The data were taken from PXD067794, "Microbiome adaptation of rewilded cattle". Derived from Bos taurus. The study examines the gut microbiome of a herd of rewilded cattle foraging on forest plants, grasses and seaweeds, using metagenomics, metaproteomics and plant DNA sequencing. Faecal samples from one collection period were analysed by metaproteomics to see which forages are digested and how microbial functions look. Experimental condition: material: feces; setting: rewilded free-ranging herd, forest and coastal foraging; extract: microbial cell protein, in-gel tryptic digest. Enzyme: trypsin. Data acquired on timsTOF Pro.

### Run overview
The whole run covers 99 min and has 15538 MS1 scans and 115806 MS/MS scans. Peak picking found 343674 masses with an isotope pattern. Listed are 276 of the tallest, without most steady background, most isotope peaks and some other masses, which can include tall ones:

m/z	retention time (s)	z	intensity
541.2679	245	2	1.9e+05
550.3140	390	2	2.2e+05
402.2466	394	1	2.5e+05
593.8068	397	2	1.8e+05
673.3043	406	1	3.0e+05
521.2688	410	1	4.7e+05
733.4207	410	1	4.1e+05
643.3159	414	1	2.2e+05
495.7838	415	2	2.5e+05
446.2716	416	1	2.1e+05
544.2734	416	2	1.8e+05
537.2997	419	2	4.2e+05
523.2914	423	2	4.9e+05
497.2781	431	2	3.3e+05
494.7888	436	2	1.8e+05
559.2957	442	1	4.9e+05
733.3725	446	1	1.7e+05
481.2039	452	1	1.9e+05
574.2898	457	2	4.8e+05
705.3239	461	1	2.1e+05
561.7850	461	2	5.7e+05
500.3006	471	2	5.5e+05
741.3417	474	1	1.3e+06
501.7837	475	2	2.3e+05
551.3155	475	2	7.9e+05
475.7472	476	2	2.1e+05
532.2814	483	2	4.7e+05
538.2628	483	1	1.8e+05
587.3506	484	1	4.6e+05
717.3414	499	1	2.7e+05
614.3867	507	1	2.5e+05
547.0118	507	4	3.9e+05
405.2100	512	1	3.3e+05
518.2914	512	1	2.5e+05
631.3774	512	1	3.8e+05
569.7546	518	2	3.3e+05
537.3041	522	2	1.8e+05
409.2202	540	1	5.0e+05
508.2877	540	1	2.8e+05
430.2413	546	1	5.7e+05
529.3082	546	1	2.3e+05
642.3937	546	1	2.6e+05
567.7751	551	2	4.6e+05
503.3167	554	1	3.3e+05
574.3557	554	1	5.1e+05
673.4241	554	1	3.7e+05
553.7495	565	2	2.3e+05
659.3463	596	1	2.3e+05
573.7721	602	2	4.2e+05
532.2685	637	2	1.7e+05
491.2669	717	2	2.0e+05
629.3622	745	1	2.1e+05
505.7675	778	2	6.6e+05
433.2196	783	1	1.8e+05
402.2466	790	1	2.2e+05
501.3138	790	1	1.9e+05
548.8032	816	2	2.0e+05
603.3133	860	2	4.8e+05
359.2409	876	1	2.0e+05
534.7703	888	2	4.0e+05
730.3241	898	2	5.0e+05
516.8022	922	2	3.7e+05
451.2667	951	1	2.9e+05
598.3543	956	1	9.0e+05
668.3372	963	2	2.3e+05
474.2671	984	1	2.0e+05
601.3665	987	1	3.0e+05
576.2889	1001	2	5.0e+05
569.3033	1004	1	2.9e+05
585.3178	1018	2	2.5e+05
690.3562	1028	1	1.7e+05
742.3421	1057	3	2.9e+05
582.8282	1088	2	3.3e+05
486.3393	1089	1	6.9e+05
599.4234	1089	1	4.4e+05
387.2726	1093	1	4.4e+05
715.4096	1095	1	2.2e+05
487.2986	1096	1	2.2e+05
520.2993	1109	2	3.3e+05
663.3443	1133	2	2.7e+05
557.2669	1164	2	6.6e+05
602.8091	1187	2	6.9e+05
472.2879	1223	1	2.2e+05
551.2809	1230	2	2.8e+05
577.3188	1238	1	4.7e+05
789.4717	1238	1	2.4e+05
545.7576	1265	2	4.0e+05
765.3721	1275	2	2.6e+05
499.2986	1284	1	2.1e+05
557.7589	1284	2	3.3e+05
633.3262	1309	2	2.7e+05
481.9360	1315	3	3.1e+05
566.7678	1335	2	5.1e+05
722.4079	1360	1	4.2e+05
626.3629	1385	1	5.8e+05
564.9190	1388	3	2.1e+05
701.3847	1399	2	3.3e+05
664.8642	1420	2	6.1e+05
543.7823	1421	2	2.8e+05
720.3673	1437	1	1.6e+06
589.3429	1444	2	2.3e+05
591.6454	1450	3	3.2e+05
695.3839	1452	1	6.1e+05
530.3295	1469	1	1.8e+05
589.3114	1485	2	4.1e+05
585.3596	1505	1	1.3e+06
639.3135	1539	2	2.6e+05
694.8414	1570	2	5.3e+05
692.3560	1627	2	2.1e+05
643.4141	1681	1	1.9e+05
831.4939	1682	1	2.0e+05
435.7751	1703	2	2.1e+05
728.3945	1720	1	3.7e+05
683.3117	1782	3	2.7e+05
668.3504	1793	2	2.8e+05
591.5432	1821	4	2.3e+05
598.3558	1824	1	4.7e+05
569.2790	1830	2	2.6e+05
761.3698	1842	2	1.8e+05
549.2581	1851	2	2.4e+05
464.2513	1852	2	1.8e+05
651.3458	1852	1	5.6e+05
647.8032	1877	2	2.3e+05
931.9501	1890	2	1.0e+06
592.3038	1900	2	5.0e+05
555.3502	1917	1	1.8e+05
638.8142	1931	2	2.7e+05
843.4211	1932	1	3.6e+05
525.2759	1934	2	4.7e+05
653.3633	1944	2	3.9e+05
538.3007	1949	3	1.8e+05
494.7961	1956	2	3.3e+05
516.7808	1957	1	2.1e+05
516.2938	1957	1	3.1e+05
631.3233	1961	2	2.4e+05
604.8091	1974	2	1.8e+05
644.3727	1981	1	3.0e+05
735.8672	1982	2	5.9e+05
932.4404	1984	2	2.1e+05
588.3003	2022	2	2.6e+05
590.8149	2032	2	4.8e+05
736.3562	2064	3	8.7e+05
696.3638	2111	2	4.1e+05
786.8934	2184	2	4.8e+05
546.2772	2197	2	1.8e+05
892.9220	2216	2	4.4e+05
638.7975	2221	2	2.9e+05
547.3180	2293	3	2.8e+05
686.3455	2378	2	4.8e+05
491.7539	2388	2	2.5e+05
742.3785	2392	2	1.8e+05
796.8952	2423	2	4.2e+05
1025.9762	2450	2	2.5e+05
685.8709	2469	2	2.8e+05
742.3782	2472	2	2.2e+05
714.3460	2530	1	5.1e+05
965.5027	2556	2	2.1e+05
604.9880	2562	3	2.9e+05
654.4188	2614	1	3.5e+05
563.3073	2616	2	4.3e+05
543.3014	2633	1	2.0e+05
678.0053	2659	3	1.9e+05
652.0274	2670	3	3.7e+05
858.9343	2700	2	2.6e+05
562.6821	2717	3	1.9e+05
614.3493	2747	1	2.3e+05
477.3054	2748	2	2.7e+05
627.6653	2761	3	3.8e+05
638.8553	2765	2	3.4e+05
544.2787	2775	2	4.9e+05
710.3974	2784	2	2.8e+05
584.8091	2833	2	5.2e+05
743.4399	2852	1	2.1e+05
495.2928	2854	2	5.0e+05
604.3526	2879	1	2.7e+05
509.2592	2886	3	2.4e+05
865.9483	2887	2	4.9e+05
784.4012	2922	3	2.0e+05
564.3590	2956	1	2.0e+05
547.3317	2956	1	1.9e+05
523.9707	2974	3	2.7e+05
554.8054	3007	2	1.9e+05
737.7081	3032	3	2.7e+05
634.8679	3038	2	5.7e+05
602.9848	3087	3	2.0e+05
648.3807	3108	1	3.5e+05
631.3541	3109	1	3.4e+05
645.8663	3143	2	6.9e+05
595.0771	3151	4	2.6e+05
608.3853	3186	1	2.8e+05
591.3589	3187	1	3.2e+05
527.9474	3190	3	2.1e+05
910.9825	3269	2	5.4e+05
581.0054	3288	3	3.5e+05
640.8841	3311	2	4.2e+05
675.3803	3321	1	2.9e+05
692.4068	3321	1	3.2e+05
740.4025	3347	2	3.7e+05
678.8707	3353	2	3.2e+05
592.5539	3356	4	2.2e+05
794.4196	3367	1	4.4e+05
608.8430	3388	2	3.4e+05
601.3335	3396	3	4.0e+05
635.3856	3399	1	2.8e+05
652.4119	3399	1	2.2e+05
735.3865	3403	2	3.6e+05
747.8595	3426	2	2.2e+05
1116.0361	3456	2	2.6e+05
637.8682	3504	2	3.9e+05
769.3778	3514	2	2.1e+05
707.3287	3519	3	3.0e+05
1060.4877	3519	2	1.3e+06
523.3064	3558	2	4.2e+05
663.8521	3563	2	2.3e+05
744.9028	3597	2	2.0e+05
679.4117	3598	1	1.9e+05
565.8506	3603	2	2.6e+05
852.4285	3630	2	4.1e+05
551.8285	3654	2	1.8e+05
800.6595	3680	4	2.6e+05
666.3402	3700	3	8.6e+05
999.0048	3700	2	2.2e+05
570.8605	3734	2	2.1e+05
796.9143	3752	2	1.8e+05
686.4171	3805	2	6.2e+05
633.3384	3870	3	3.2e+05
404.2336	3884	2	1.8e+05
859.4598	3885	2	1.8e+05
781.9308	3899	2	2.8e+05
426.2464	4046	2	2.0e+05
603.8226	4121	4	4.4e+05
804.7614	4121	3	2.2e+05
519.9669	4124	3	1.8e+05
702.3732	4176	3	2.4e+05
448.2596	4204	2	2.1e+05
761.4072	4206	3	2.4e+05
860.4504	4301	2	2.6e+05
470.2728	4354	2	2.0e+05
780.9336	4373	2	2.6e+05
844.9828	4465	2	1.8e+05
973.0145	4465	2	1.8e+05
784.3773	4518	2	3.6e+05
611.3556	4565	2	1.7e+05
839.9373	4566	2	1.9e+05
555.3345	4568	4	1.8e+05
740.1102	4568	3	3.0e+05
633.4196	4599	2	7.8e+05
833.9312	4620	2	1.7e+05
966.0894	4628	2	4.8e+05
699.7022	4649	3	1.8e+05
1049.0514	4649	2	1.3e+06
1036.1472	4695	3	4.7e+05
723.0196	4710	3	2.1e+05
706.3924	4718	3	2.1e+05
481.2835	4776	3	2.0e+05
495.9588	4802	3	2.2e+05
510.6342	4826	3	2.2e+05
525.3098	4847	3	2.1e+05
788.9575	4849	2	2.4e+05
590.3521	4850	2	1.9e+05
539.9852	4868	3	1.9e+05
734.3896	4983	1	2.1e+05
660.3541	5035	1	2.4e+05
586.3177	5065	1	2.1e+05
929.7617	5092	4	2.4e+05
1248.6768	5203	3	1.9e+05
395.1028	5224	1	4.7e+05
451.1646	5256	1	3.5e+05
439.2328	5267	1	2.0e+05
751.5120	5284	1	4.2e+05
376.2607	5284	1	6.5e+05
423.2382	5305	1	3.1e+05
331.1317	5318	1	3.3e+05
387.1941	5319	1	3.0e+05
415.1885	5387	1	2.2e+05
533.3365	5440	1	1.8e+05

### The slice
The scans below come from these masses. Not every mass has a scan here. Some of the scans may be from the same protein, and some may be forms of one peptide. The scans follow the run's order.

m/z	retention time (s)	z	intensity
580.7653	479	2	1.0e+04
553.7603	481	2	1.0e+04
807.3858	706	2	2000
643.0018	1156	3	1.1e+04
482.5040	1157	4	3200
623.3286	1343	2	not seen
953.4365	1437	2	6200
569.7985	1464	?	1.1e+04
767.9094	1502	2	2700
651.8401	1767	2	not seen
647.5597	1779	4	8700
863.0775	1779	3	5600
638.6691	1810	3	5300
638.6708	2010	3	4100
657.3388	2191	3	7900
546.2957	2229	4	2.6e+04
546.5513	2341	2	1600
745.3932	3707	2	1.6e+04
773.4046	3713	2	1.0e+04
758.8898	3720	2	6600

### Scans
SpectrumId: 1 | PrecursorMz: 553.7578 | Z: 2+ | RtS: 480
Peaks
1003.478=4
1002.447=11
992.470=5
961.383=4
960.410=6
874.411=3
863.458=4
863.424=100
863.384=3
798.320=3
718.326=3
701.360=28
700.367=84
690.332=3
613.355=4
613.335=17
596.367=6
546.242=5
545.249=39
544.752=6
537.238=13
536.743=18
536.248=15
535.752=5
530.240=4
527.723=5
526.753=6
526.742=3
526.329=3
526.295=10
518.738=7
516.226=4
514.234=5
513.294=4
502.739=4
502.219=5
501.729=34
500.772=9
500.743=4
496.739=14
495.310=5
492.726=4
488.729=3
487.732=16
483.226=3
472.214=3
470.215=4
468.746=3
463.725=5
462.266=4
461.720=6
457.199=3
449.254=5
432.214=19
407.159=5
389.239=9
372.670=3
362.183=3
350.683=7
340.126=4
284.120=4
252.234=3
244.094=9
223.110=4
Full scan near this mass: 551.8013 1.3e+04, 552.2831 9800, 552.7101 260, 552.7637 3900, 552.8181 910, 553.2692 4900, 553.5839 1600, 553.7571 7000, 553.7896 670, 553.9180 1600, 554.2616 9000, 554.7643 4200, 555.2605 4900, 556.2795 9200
Call: NEYSSHLEK
Est. probability: 0.99
Fragment ions:
244.094 b2
350.683 y6(2+)
389.239 y3
407.159 b3
432.214 y7(2+)
487.732 y8-H2O(2+)
496.739 y8(2+)
526.295 y4
544.752 precursor-H2O(2+)
545.249 precursor-NH3(2+)
613.335 y5
700.367 y6
863.424 y7
960.410 b8
992.470 y8

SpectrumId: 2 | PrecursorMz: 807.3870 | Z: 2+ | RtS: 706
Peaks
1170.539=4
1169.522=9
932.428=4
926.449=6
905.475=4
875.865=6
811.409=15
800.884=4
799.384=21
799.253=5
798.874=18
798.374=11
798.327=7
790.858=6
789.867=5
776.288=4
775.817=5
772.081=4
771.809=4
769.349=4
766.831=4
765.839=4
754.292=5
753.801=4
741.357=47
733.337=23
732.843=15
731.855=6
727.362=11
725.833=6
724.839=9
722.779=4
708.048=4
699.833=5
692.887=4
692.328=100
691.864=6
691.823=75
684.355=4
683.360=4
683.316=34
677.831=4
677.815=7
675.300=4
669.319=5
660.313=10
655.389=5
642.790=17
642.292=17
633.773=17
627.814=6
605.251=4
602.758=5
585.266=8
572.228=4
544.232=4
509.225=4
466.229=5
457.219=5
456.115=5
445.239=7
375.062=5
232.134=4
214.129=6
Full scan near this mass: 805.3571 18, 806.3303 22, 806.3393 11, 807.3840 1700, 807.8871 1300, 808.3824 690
Call: GRQNQVQDNENVVN
Est. probability: 0.99
Fragment ions:
214.129 b2
232.134 y2
445.239 y4
585.266 b10(2+)
633.773 b11-NH3(2+)
642.292 b11(2+)
642.790 b11(2+) 13C
683.316 b12-NH3(2+)
683.360 b6
691.823 b12(2+)
692.328 b12(2+) 13C
732.843 b13-NH3(2+)
741.357 b13(2+)
798.374 precursor-H2O(2+)
798.874 precursor-NH3(2+)
811.409 b7
926.449 b8
1169.522 b10

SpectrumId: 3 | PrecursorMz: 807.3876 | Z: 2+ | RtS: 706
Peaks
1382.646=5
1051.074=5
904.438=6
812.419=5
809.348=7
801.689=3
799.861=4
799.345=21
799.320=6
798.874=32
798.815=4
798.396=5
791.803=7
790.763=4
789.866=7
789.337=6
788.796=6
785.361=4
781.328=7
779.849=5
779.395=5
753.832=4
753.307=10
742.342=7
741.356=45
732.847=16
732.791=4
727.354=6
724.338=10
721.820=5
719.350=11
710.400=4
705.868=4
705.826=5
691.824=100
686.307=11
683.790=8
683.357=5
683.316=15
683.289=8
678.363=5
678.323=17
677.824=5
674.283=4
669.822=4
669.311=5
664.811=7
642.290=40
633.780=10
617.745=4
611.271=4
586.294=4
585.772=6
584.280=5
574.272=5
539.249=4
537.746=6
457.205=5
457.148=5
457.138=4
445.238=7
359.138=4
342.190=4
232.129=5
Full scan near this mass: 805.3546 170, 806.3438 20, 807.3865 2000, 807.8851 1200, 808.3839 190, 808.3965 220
The same precursor as scan 2 and at about the same time. Recurring here: scan 2's b6, b11(2+), b12(2+), b13(2+), y2 and y4.
Call: GRQNQVQDNENVVN
Est. probability: 0.98
Fragment ions:
232.129 y2
342.190 b3
445.238 y4
457.205 internal VQDN
574.272 y5
584.280 b5
633.780 b11-NH3(2+)
642.290 b11(2+)
683.316 b12-NH3(2+)
683.357 b6
691.824 b12(2+)
732.847 b13-NH3(2+)
741.356 b13(2+)
798.874 precursor-NH3(2+)
1382.646 b12

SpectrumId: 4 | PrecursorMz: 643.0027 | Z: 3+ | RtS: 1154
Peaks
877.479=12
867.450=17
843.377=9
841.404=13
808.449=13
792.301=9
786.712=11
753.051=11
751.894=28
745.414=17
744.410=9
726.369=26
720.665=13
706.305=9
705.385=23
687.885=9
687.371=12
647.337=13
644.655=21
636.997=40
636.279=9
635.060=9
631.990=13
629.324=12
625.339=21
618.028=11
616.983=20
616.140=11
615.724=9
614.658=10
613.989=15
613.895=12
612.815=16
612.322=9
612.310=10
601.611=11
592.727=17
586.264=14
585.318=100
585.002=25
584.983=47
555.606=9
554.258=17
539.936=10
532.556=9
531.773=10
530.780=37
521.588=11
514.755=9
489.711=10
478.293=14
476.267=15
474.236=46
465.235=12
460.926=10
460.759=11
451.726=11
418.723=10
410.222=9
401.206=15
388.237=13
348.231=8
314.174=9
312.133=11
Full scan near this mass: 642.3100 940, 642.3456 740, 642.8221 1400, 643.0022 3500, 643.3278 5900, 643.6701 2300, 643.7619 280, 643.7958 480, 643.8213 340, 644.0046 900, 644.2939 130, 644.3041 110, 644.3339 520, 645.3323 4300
Call: SSHLEKHQLYIDETVK
Est. probability: 0.99
Fragment ions:
312.133 b3
401.206 b7-H2O(2+)
465.235 b8-H2O(2+)
474.236 b8(2+)
476.267 y4
530.780 b9(2+)
554.258 b5
584.983 y14(3+)
612.310 b10(2+)
613.989 y15(3+)
636.997 precursor-H2O(3+)
687.371 y11(2+)
726.369 b12(2+)
751.894 y12(2+)
808.449 y13(2+)
841.404 b14(2+)
867.450 y7

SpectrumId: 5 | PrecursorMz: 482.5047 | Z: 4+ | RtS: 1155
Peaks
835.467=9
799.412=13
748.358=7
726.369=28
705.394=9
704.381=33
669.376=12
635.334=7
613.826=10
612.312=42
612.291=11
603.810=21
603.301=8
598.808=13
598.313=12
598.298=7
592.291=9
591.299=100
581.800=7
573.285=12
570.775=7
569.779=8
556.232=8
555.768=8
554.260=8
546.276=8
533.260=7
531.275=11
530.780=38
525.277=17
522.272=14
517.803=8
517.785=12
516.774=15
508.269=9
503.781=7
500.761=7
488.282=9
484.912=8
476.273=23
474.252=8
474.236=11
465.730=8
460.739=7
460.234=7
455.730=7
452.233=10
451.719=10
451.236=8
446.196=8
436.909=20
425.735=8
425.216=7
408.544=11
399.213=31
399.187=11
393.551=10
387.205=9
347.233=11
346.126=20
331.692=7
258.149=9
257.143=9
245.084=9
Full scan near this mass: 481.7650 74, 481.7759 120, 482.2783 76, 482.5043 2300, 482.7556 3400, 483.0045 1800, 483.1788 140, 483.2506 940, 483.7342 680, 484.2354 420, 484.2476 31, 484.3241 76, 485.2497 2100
Same neutral mass as scan 4, at another charge and at about the same time. Shared peaks include scan 4's b5, b8(2+), b9(2+), b10(2+), b12(2+) and y4.
Call: SSHLEKHQLYIDETVK
Est. probability: 0.99
Fragment ions:
346.126 internal DET
347.233 y3
408.544 b10(3+)
425.216 b4
465.730 b8-NH3(2+)
474.236 b8(2+)
476.273 y4
522.272 b9-NH3(2+)
530.780 b9(2+)
546.276 y9-NH3(2+)
554.260 b5
573.285 y5-H2O
591.299 y5
603.301 b10-H2O(2+)
603.810 b10-NH3(2+)
612.312 b10(2+)
704.381 y6
726.369 b12(2+)

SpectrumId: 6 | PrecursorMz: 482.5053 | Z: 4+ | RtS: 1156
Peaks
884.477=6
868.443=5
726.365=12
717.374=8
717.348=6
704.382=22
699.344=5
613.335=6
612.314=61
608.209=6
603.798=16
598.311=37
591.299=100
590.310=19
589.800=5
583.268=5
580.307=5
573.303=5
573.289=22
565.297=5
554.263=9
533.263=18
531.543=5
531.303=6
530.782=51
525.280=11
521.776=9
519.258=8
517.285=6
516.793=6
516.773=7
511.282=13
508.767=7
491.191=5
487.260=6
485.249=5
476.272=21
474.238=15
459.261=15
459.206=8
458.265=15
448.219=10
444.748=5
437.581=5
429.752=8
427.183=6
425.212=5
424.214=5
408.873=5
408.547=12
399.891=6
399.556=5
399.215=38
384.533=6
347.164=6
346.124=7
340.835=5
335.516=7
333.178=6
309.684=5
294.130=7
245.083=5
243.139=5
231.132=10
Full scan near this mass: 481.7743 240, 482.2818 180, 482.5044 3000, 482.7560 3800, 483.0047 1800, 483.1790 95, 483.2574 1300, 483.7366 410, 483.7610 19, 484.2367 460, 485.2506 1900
The same precursor as scan 5 and at about the same time. The peaks in common include scan 5's b8(2+), b9(2+), b10(2+), b10(3+), b12(2+), y4, y5 and y6.
Call: SSHLEKHQLYIDETVK
Est. probability: 0.90
Fragment ions:
346.124 internal DET
408.547 b10(3+)
425.212 b4
458.265 y4-H2O
459.206 internal IDET
474.238 b8(2+)
476.272 y4
521.776 b9-H2O(2+)
530.782 b9(2+)
554.263 b5
573.289 y5-H2O
591.299 y5
603.798 b10-NH3(2+)
612.314 b10(2+)
704.382 y6
726.365 b12(2+)

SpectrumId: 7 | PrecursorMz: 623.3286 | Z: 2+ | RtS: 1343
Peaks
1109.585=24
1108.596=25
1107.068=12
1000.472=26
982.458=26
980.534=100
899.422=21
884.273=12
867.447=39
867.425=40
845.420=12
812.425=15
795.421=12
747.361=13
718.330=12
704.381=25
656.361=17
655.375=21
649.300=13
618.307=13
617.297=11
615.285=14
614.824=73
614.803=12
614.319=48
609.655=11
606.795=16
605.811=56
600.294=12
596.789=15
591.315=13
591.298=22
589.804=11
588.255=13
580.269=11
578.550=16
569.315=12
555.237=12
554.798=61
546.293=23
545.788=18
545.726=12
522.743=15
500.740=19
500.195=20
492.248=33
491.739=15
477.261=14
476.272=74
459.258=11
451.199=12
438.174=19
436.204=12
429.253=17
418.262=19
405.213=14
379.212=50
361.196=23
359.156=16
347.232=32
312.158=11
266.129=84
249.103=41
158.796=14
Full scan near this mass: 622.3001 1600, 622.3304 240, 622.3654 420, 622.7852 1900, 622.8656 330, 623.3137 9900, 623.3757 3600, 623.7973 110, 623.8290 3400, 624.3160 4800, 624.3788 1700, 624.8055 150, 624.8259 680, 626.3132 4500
Compared with scan 4, the neutral mass is about 681.34 Da lighter. The peaks in common include scan 4's y4 and y7. Shifted by that mass, divided by the ion's charge: scan 4's b14(2+) to 500.740 (b8(2+) here).
Call: HQLYIDETVK
Est. probability: 0.99
Fragment ions:
249.103 b2-NH3
266.129 b2
347.232 y3
361.196 b3-H2O
379.212 b3
405.213 internal QLY
476.272 y4
491.739 b8-H2O(2+)
500.740 b8(2+)
545.788 y9-H2O(2+)
546.293 y9-NH3(2+)
554.798 y9(2+)
591.298 y5
614.319 precursor-H2O(2+)
614.824 precursor-NH3(2+)
704.381 y6
867.447 y7
899.422 b7
980.534 y8
982.458 b8-H2O
1000.472 b8
1108.596 y9

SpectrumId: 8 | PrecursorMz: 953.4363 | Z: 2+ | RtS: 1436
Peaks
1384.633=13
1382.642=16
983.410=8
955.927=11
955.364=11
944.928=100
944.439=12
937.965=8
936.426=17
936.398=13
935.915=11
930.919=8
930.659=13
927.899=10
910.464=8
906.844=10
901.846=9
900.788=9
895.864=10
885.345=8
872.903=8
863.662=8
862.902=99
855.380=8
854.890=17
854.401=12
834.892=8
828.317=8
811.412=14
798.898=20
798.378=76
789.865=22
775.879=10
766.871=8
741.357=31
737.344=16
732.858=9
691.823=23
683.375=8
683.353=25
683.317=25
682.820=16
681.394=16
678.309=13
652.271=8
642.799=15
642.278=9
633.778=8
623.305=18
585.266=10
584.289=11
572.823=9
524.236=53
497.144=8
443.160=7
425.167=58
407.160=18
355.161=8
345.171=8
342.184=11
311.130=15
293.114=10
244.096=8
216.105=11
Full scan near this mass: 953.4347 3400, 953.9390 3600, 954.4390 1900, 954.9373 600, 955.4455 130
Against scan 3, the neutral mass is about 292.10 Da heavier. Shared peaks include that scan's b3, b5, b6, b11(2+), b12, b12(2+) and b13(2+). Shifted by that mass: that scan's y2 to 524.236 (y4 here), y4 to 737.344 (y6 here).
Call: GRQNQVQDNENVVNEY
Est. probability: 0.99
Fragment ions:
293.114 y2-H2O
311.130 y2
342.184 b3
407.160 y3-H2O
425.167 y3
524.236 y4
584.289 b5
585.266 b10(2+)
623.305 y5
633.778 b11-NH3(2+)
642.278 b11(2+)
682.820 b12-H2O(2+)
683.317 b12-NH3(2+)
683.353 b6
691.823 b12(2+)
732.858 b13-NH3(2+)
737.344 y6
741.357 b13(2+)
789.865 b14-NH3(2+)
798.378 b14(2+)
811.412 b7
854.401 b15-NH3(2+)
862.902 b15(2+)
944.439 precursor-H2O(2+)
944.928 precursor-NH3(2+)
1382.642 b12

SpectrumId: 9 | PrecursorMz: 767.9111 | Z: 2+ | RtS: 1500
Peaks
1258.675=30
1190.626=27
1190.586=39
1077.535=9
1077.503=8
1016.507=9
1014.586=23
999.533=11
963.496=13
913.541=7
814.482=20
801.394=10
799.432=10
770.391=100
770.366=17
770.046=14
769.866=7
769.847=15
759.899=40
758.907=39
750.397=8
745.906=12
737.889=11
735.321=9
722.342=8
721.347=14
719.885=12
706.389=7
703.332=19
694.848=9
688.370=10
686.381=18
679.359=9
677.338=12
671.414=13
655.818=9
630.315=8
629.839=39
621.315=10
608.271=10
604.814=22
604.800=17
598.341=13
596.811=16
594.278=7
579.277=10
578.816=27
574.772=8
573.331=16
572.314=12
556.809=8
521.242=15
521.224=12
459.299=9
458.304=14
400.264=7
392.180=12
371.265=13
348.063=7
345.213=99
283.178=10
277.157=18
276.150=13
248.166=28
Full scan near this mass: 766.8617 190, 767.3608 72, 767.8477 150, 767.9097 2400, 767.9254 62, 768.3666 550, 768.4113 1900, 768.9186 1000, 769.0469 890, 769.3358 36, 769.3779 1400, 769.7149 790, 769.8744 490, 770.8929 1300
Call: YIDETVKNNIPTK
Est. probability: 0.99
Fragment ions:
277.157 b2
345.213 y3
392.180 b3
458.304 y4
521.224 b4
572.314 y10(2+)
621.315 y11-NH3(2+)
629.839 y11(2+)
686.381 y6
694.848 b12(2+)
703.332 b6-H2O
721.347 b6
758.907 precursor-H2O(2+)
814.482 y7
913.541 y8
963.496 b8
1014.586 y9
1077.535 b9
1190.586 b10
1258.675 y11

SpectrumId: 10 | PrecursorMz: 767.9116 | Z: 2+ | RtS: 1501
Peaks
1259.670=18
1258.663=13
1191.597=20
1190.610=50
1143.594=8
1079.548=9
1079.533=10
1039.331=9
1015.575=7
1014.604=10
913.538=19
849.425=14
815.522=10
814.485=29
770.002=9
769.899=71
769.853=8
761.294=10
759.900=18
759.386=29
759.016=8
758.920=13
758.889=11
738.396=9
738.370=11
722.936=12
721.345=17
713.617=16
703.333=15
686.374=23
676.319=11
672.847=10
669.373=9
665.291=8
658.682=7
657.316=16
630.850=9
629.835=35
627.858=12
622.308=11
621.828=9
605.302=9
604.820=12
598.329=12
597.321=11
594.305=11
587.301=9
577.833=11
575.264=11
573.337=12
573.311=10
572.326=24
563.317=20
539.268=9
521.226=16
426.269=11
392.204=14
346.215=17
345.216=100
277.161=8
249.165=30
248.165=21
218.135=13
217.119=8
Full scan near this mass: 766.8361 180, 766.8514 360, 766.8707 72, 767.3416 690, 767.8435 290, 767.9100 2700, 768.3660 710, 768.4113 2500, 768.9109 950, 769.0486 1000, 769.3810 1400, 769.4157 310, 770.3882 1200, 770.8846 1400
The same precursor as scan 9 and at about the same time. Shared peaks include scan 9's y3, y6, y7, y8, y9, y10(2+), y11 and y11(2+).
Call: YIDETVKNNIPTK
Est. probability: 0.99
Fragment ions:
248.165 y2
249.165 a2
277.161 b2
345.216 y3
521.226 b4
539.268 b9(2+)
563.317 y10-H2O(2+)
572.326 y10(2+)
587.301 b10-NH3(2+)
629.835 y11(2+)
669.373 y6-NH3
686.374 y6
703.333 b6-H2O
721.345 b6
758.889 precursor-H2O(2+)
759.386 precursor-NH3(2+)
814.485 y7
849.425 b7
913.538 y8
1014.604 y9
1190.610 b10
1258.663 y11
1259.670 y11 13C

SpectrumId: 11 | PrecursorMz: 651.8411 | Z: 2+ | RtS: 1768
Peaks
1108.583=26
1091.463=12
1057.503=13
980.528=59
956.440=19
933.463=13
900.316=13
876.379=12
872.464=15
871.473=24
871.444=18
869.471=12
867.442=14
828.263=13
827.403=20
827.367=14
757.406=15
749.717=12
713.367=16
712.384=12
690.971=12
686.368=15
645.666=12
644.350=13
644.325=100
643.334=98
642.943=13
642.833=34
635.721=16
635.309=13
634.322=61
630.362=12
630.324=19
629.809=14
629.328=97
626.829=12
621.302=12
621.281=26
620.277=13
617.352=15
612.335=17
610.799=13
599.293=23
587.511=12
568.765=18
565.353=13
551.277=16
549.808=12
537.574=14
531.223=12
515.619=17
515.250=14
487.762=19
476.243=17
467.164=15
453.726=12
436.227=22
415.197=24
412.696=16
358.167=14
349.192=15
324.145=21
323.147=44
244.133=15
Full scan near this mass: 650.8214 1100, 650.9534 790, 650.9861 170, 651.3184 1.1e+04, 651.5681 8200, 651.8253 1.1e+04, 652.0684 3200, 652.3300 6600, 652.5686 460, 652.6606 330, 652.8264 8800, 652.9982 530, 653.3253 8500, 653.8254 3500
Compared with scan 7, the neutral mass is about 57.02 Da heavier. The peaks in common include that scan's y7, y8 and y9. Shifted by that mass: scan 7's b2 to 323.147, b3 to 436.227, b7 to 956.440, b8 to 1057.503.
Call: H[+57.0215]QLYIDETVK
Est. probability: 0.50
Not ruled out: [+57.0215]-HQLYIDETVK, 0.40
The doubt is over which residue is modified.
Fragment ions, taking the likeliest candidate:
323.147 b2
436.227 b3
599.293 b4
642.833 precursor-H2O(2+)
643.334 precursor-NH3(2+)
686.368 y6-H2O
712.384 b5
827.403 b6
867.442 y7
956.440 b7
980.528 y8
1057.503 b8
1108.583 y9

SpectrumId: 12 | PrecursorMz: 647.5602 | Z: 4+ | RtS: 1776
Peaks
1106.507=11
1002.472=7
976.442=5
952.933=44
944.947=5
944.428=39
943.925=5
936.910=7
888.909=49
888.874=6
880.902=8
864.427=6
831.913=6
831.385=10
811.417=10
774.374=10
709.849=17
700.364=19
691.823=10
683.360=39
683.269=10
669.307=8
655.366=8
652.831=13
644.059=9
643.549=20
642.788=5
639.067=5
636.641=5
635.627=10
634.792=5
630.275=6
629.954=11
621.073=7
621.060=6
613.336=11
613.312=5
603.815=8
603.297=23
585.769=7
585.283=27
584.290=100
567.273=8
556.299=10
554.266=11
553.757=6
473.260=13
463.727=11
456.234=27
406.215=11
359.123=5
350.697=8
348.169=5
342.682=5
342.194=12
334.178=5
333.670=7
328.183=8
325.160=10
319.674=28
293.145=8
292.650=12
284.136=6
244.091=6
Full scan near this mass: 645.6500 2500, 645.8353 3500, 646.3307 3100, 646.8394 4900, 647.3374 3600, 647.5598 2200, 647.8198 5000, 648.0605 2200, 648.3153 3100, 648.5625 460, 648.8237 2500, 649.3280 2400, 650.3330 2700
Relative to scan 8, this peptide measures about 681.35 Da heavier. The peaks in common include scan 8's b3, b5, b6, b7 and b12(2+). Moved by the same mass: that scan's y3 to 1106.507 (y9 here).
Call: GRQNQVQDNENVVNEYSSHLEK
Est. probability: 0.99
Fragment ions:
244.091 internal QD
284.136 b5-NH3(2+)
292.650 b5(2+)
325.160 b3-NH3
333.670 b6-NH3(2+)
342.194 b3
359.123 internal DNE
406.215 b7(2+)
456.234 b4
463.727 b8(2+)
553.757 y9(2+)
556.299 a5
567.273 b5-NH3
584.290 b5
603.297 y10(2+)
613.336 y5
635.627 y16(3+)
652.831 y11(2+)
655.366 a6
683.360 b6
691.823 b12(2+)
700.364 y6
709.849 y12(2+)
774.374 y13(2+)
811.417 b7
831.385 y14(2+)
888.909 y15(2+)
943.925 y16-H2O(2+)
944.428 b16(2+)
952.933 y16(2+)
1002.472 y17(2+)
1106.507 y9

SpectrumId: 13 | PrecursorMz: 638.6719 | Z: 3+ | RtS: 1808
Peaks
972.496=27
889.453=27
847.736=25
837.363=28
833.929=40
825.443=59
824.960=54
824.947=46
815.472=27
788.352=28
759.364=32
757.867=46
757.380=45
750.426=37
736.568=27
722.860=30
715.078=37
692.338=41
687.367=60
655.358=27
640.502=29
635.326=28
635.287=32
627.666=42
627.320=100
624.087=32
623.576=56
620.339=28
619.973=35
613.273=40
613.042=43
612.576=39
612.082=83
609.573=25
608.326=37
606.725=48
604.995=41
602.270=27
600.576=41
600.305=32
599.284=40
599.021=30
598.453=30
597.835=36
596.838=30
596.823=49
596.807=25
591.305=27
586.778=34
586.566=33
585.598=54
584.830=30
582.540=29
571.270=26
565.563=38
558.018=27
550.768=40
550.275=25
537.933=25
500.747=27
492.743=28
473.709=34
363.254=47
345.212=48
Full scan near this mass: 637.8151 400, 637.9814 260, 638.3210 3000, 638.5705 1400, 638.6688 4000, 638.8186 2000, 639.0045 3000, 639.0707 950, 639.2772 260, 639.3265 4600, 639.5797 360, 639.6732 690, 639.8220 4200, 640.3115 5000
Call: HQLYIDETVKN[+0.9840]NIPTK
Est. probability: 0.15
Not ruled out: HQLYIDETVKNN[+0.9840]IPTK, 0.10
The doubt is over which residue is modified.
Fragment ions, taking the likeliest candidate:
345.212 y3
500.747 b8(2+)
550.275 b9(2+)
655.358 b5
687.367 y6
815.472 y7
824.947 y14(2+)
825.443 y14(2+) 13C
833.929 b14(2+)

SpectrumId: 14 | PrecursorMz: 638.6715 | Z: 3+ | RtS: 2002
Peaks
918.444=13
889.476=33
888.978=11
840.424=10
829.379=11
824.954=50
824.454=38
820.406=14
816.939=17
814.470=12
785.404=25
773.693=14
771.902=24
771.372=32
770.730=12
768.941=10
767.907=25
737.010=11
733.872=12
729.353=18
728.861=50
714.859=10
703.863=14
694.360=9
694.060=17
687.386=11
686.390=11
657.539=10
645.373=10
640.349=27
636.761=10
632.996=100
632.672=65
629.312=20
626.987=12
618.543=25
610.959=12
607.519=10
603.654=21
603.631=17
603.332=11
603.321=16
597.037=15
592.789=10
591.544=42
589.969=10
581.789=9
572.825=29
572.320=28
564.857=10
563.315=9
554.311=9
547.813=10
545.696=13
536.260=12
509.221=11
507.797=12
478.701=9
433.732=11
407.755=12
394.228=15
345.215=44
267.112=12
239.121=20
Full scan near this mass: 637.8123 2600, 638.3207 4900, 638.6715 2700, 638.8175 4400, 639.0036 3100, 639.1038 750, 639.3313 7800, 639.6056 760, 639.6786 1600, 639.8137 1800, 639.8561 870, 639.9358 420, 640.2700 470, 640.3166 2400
Compared with scan 10, the neutral mass is about 379.18 Da heavier. Shared peaks include scan 10's y3, y6, y7 and y10(2+). Moved by the same mass, divided by the ion's charge: that scan's b9(2+) to 728.861 (b12(2+) here).
Call: HQ[+0.9840]LYIDETVKNNIPTK
Est. probability: 0.99
Fragment ions:
267.112 b2
345.215 y3
507.797 y9(2+)
563.315 y10-H2O(2+)
572.320 y10(2+)
572.825 y10(2+) 13C
632.672 precursor-H2O(3+)
632.996 precursor-NH3(3+)
686.390 y6
728.861 b12(2+)
767.907 y13(2+)
771.372 b6
785.404 b13(2+)
814.470 y7
824.454 y14(2+)
824.954 y14(2+) 13C
888.978 y15(2+)

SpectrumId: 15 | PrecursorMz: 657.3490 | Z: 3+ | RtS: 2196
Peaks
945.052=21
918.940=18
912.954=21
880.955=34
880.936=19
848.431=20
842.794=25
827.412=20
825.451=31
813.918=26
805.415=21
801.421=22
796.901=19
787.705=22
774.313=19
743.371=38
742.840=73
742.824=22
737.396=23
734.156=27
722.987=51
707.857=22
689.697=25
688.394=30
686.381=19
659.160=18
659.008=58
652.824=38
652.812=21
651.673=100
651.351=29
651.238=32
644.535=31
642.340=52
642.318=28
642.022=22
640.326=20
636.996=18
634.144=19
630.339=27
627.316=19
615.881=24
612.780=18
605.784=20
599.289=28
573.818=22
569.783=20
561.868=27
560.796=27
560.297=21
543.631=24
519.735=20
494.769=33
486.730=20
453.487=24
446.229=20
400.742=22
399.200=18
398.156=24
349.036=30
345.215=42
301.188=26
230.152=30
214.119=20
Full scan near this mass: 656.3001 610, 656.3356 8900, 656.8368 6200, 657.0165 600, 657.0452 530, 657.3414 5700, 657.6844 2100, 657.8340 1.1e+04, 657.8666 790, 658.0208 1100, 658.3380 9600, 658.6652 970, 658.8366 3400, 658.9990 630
Call: unassigned

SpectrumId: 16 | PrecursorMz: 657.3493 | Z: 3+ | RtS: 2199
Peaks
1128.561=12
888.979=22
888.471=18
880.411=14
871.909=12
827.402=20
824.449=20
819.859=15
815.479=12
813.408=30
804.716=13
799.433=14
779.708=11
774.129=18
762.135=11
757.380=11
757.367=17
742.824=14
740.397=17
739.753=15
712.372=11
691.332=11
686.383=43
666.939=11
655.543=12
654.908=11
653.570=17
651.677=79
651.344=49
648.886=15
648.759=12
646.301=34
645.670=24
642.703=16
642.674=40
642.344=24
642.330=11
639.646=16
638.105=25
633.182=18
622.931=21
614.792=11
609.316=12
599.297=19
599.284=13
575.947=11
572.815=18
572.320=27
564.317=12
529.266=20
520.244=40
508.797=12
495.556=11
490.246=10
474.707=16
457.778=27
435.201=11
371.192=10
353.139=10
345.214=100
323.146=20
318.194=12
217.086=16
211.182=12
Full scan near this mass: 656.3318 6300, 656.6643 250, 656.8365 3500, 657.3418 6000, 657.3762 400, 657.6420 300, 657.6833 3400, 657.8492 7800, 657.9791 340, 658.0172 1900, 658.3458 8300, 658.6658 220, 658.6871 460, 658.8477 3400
Call: [+57.0215]-HQLYIDETVKNNIPTK
Est. probability: 0.30
Not ruled out: H[+57.0215]QLYIDETVKNNIPTK, 0.10
The doubt is over which residue is modified.
Fragment ions, taking the likeliest candidate:
323.146 b2
345.214 y3
520.244 b8-H2O(2+)
572.320 y10(2+)
599.297 b4
651.344 precursor-H2O(3+)
651.677 precursor-NH3(3+)
686.383 y6
691.332 b11-NH3(2+)
712.372 b5
813.408 b13(2+)
824.449 y14(2+)
827.402 b6
888.471 y15(2+)
888.979 y15(2+) 13C

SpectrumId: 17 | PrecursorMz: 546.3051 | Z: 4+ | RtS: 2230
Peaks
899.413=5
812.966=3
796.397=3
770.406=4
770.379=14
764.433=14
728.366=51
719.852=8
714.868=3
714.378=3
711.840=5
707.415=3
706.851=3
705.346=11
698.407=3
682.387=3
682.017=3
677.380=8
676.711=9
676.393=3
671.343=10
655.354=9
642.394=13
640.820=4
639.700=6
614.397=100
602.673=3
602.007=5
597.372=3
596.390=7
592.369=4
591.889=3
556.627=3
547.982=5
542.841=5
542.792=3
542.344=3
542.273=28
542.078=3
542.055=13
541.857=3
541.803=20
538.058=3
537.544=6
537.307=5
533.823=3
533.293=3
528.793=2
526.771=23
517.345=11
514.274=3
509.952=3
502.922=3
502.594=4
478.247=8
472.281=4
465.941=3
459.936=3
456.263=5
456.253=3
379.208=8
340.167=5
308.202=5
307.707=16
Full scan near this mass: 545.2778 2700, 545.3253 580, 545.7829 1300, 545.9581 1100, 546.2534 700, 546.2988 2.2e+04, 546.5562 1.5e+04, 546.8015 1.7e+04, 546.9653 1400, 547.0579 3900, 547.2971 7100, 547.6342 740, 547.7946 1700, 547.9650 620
Call: HQLYIDETVKNNIPTKLR
Est. probability: 0.99
Fragment ions:
307.707 y5(2+)
379.208 b3
456.253 internal VKNN
509.952 y13(3+)
514.274 a4
517.345 y4
533.823 y9-NH3(2+)
541.803 precursor-H2O(4+)
542.055 precursor-NH3(4+)
542.273 b4
542.344 y9(2+)
596.390 y5-H2O
597.372 y5-NH3
602.007 y15(3+)
614.397 y5
639.700 y16(3+)
642.394 y11(2+)
655.354 b5
671.343 b11(2+)
682.387 y17(3+)
698.407 y12-NH3(2+)
719.852 b12-NH3(2+)
728.366 b12(2+)
764.433 y13(2+)
770.379 b6
899.413 b7

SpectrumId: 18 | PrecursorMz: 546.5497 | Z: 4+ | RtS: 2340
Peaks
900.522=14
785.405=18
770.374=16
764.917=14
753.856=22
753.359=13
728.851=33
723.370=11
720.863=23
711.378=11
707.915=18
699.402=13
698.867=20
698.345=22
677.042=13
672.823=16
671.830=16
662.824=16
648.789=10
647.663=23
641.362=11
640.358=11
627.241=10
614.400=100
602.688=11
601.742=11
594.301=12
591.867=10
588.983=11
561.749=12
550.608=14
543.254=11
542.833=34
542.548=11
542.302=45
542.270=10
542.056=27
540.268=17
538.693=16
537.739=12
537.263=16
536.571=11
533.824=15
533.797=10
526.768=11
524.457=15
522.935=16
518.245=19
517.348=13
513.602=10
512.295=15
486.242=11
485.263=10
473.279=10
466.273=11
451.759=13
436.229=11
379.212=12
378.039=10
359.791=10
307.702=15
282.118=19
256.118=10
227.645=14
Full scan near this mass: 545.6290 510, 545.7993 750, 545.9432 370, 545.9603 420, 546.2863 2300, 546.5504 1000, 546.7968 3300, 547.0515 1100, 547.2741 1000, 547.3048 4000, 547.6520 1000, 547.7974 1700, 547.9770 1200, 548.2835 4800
Relative to scan 17, this peptide measures about 0.98 Da heavier. The peaks in common include scan 17's b3, b4, b6, y4, y5 and y5(2+). Shifted by that mass, divided by the ion's charge: scan 17's b11(2+) to 671.830, b12(2+) to 728.851, y9(2+) to 542.833, y13(2+) to 764.917.
Call: HQLYIDETVKN[+0.9840]NIPTKLR
Est. probability: 0.65
Not ruled out: HQLYIDETVKNN[+0.9840]IPTKLR, 0.20; HQ[+0.9840]LYIDETVKNNIPTKLR, 0.05
The doubt is over which residue is modified.
Fragment ions, taking the likeliest candidate:
307.702 y5(2+)
379.212 b3
486.242 b12(3+)
517.348 y4
533.824 y9-H2O(2+)
542.056 precursor-H2O(4+)
542.270 b4
542.302 precursor-NH3(4+)
542.548 precursor-NH3(4+) 13C
542.833 y9(2+)
614.400 y5
662.824 b11-H2O(2+)
671.830 b11(2+)
728.851 b12(2+)
753.359 b6-NH3
764.917 y13(2+)
770.374 b6
785.405 b13(2+)

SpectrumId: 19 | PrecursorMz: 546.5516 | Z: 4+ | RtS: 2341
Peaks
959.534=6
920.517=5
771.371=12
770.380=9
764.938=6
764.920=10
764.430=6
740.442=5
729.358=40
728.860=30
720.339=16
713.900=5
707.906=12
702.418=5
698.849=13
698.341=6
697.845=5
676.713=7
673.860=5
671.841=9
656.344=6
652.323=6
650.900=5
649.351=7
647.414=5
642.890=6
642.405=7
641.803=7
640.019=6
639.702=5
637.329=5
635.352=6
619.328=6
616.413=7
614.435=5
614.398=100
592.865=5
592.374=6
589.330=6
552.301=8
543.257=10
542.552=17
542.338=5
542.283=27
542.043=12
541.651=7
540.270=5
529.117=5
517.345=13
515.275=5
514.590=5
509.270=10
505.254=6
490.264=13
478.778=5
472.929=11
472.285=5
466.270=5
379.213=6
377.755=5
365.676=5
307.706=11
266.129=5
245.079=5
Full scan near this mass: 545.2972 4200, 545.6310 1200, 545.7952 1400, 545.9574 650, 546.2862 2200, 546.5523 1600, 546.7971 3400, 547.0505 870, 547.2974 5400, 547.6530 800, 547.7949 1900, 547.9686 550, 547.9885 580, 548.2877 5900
Call: HQ[+0.9840]LYIDETVKNNIPTKLR
Est. probability: 0.50
Not ruled out: HQLYIDETVKN[+0.9840]NIPTKLR, 0.20; HQLYIDETVKNN[+0.9840]IPTKLR, 0.05
The doubt is over which residue is modified.
Fragment ions, taking the likeliest candidate:
307.706 y5(2+)
517.345 y4
542.043 precursor-H2O(4+)
542.338 y9(2+)
543.257 b4
614.398 y5
639.702 y16(3+)
642.405 y11(2+)
656.344 b5
671.841 b11(2+)
720.339 b12-NH3(2+)
728.860 b12(2+)
729.358 b12(2+) 13C
764.430 y13(2+)
764.938 y13(2+) 13C
771.371 b6

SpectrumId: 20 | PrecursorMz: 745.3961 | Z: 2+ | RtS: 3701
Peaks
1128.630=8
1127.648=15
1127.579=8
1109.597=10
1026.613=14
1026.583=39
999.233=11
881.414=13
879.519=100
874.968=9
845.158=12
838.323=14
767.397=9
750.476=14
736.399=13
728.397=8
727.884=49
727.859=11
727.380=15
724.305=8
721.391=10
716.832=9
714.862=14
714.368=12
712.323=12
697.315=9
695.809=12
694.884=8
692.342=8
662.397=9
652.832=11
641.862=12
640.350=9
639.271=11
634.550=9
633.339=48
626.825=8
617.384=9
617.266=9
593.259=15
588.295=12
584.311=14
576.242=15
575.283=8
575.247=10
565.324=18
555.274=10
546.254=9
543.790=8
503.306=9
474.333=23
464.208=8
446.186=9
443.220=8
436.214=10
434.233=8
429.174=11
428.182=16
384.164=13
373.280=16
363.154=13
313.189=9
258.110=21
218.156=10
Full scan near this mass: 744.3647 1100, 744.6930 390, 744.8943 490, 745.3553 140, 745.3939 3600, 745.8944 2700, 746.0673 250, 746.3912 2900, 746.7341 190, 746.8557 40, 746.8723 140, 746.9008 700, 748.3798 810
Call: TSSSTFQ[+0.9840]YITLLK
Est. probability: 0.99
Fragment ions:
258.110 b3-H2O
363.154 b4
373.280 y3
446.186 b5-H2O
464.208 b5
474.333 y4
593.259 b6-H2O
736.399 precursor-H2O(2+)
750.476 y6
879.519 y7
1026.583 y8
1127.648 y9

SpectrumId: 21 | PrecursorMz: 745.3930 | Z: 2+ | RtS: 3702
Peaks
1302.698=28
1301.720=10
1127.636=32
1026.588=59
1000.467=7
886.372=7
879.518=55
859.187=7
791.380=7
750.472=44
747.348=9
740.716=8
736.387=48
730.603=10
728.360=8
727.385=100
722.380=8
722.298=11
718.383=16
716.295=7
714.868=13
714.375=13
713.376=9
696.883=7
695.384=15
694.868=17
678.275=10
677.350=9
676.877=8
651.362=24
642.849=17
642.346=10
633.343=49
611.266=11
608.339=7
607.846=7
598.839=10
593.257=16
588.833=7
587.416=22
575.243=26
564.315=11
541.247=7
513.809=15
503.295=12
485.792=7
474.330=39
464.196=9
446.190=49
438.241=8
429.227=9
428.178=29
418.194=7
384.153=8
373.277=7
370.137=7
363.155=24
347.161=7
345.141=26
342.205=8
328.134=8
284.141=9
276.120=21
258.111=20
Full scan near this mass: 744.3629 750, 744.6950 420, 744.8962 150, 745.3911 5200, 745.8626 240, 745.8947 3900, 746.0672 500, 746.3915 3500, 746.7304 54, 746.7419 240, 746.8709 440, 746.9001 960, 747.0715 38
The same precursor as scan 20 and at about the same time. The peaks in common include scan 20's b4, y3, y4, y6, y7, y8 and y9.
Call: TSSSTFQ[+0.9840]YITLLK
Est. probability: 0.99
Fragment ions:
258.111 b3-H2O
276.120 b3
345.141 b4-H2O
363.155 b4
373.277 y3
446.190 b5-H2O
464.196 b5
474.330 y4
564.315 y9(2+)
587.416 y5
593.257 b6-H2O
598.839 y10-H2O(2+)
607.846 y10(2+)
611.266 b6
642.346 y11-H2O(2+)
642.849 y11-NH3(2+)
651.362 y11(2+)
694.868 y12(2+)
722.298 b7-H2O
736.387 precursor-H2O(2+)
750.472 y6
879.518 y7
1026.588 y8
1127.636 y9
1301.720 y11

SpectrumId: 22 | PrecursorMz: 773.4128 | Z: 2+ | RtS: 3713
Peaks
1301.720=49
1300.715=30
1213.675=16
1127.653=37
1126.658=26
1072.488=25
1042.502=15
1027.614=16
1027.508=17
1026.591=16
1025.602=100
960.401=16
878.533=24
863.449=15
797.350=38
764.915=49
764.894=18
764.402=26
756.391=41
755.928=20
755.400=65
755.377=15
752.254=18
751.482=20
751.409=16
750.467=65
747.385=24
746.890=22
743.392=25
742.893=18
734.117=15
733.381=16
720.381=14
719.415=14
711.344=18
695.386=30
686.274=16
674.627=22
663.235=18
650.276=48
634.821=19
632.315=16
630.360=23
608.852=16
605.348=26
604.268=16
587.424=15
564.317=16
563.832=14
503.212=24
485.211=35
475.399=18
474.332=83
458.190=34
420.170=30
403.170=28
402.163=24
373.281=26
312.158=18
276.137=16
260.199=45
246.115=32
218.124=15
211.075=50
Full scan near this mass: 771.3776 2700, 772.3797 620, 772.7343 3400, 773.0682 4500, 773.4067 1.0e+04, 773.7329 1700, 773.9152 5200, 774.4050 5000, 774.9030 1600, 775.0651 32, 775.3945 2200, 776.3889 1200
Relative to scan 20, this peptide measures about 56.03 Da heavier. Recurring here: that scan's y3, y4 and y6.
Call: [+57.0215]-TSSSTFQYITLLK
Est. probability: 0.70
Fragment ions:
260.199 y2
373.281 y3
402.163 b4-H2O
420.170 b4
474.332 y4
503.212 b5-H2O
563.832 y9(2+)
587.424 y5
650.276 b6-H2O
750.467 y6
764.402 precursor-H2O(2+)
764.894 precursor-NH3(2+)
878.533 y7
1025.602 y8
1072.488 b9
1126.658 y9
1213.675 y10
1300.715 y11

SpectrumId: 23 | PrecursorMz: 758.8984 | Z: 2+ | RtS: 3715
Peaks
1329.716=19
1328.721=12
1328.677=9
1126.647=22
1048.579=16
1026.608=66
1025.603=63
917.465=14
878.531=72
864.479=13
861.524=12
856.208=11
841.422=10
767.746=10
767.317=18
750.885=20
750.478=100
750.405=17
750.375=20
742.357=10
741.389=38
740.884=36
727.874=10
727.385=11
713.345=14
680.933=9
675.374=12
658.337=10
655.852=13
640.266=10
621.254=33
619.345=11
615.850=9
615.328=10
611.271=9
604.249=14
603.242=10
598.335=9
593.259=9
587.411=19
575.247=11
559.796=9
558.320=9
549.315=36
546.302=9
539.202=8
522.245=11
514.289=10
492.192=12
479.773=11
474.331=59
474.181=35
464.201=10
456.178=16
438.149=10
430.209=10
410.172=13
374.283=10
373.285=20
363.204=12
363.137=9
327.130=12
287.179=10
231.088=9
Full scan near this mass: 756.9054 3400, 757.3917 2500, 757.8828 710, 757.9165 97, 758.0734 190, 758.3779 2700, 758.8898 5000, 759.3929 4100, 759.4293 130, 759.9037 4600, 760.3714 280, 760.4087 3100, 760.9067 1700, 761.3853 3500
Against scan 20, this peptide measures about 27.00 Da heavier. The peaks in common include that scan's y3, y4 and y6.
Call: TSSS[+27.9949]TFQYITLLK
Est. probability: 0.50
Not ruled out: TSS[+27.9949]STFQYITLLK, 0.30
The doubt is over which residue is modified.
Fragment ions, taking the likeliest candidate:
373.285 y3
464.201 a5
474.181 b5-H2O
474.331 y4
492.192 b5
587.411 y5
621.254 b6-H2O
655.852 y11-H2O(2+)
750.375 precursor-NH3(2+)
750.478 y6
767.317 b7
878.531 y7
1025.603 y8
1026.608 y8 13C
1126.647 y9
1328.721 y11
1329.716 y11 13C

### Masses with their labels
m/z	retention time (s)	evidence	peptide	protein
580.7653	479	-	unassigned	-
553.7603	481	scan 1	NEYSSHLEK	FGB
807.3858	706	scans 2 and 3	GRQNQVQDNENVVN	FGB
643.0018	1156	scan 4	SSHLEKHQLYIDETVK	FGB
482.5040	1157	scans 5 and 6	SSHLEKHQLYIDETVK	FGB
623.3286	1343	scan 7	HQLYIDETVK	FGB
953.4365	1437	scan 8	GRQNQVQDNENVVNEY	FGB
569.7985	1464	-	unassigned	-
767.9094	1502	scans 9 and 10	YIDETVKNNIPTK	FGB
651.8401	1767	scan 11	H[+57.0215]QLYIDETVK (site uncertain)	FGB
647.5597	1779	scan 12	GRQNQVQDNENVVNEYSSHLEK	FGB
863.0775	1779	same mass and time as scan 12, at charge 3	GRQNQVQDNENVVNEYSSHLEK	FGB
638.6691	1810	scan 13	HQLYIDETVKN[+0.9840]NIPTK (only a guess)	FGB, if the peptide is right
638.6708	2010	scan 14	HQ[+0.9840]LYIDETVKNNIPTK	FGB
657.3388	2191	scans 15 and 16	[+57.0215]-HQLYIDETVKNNIPTK (only a guess)	FGB, if the peptide is right
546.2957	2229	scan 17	HQLYIDETVKNNIPTKLR	FGB
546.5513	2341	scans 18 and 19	HQLYIDETVKN[+0.9840]NIPTKLR (site uncertain)	FGB
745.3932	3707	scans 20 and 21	TSSSTFQ[+0.9840]YITLLK	FGB
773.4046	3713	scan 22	[+57.0215]-TSSSTFQYITLLK (uncertain)	FGB, if the peptide is right
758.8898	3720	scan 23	TSSS[+27.9949]TFQYITLLK (uncertain)	FGB, if the peptide is right

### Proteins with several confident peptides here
- Scans 1, 2, 3, 4, 5, 6, 7, 8, 9, 10, 11, 12, 14, 17, 18, 20 and 21: 10 peptides of Fibrinogen beta chain (FGB, P02676). These scans cover residues 117-129 and 134-173 of its 468 residues. Scans 13, 16, 19, 22 and 23 may belong here too.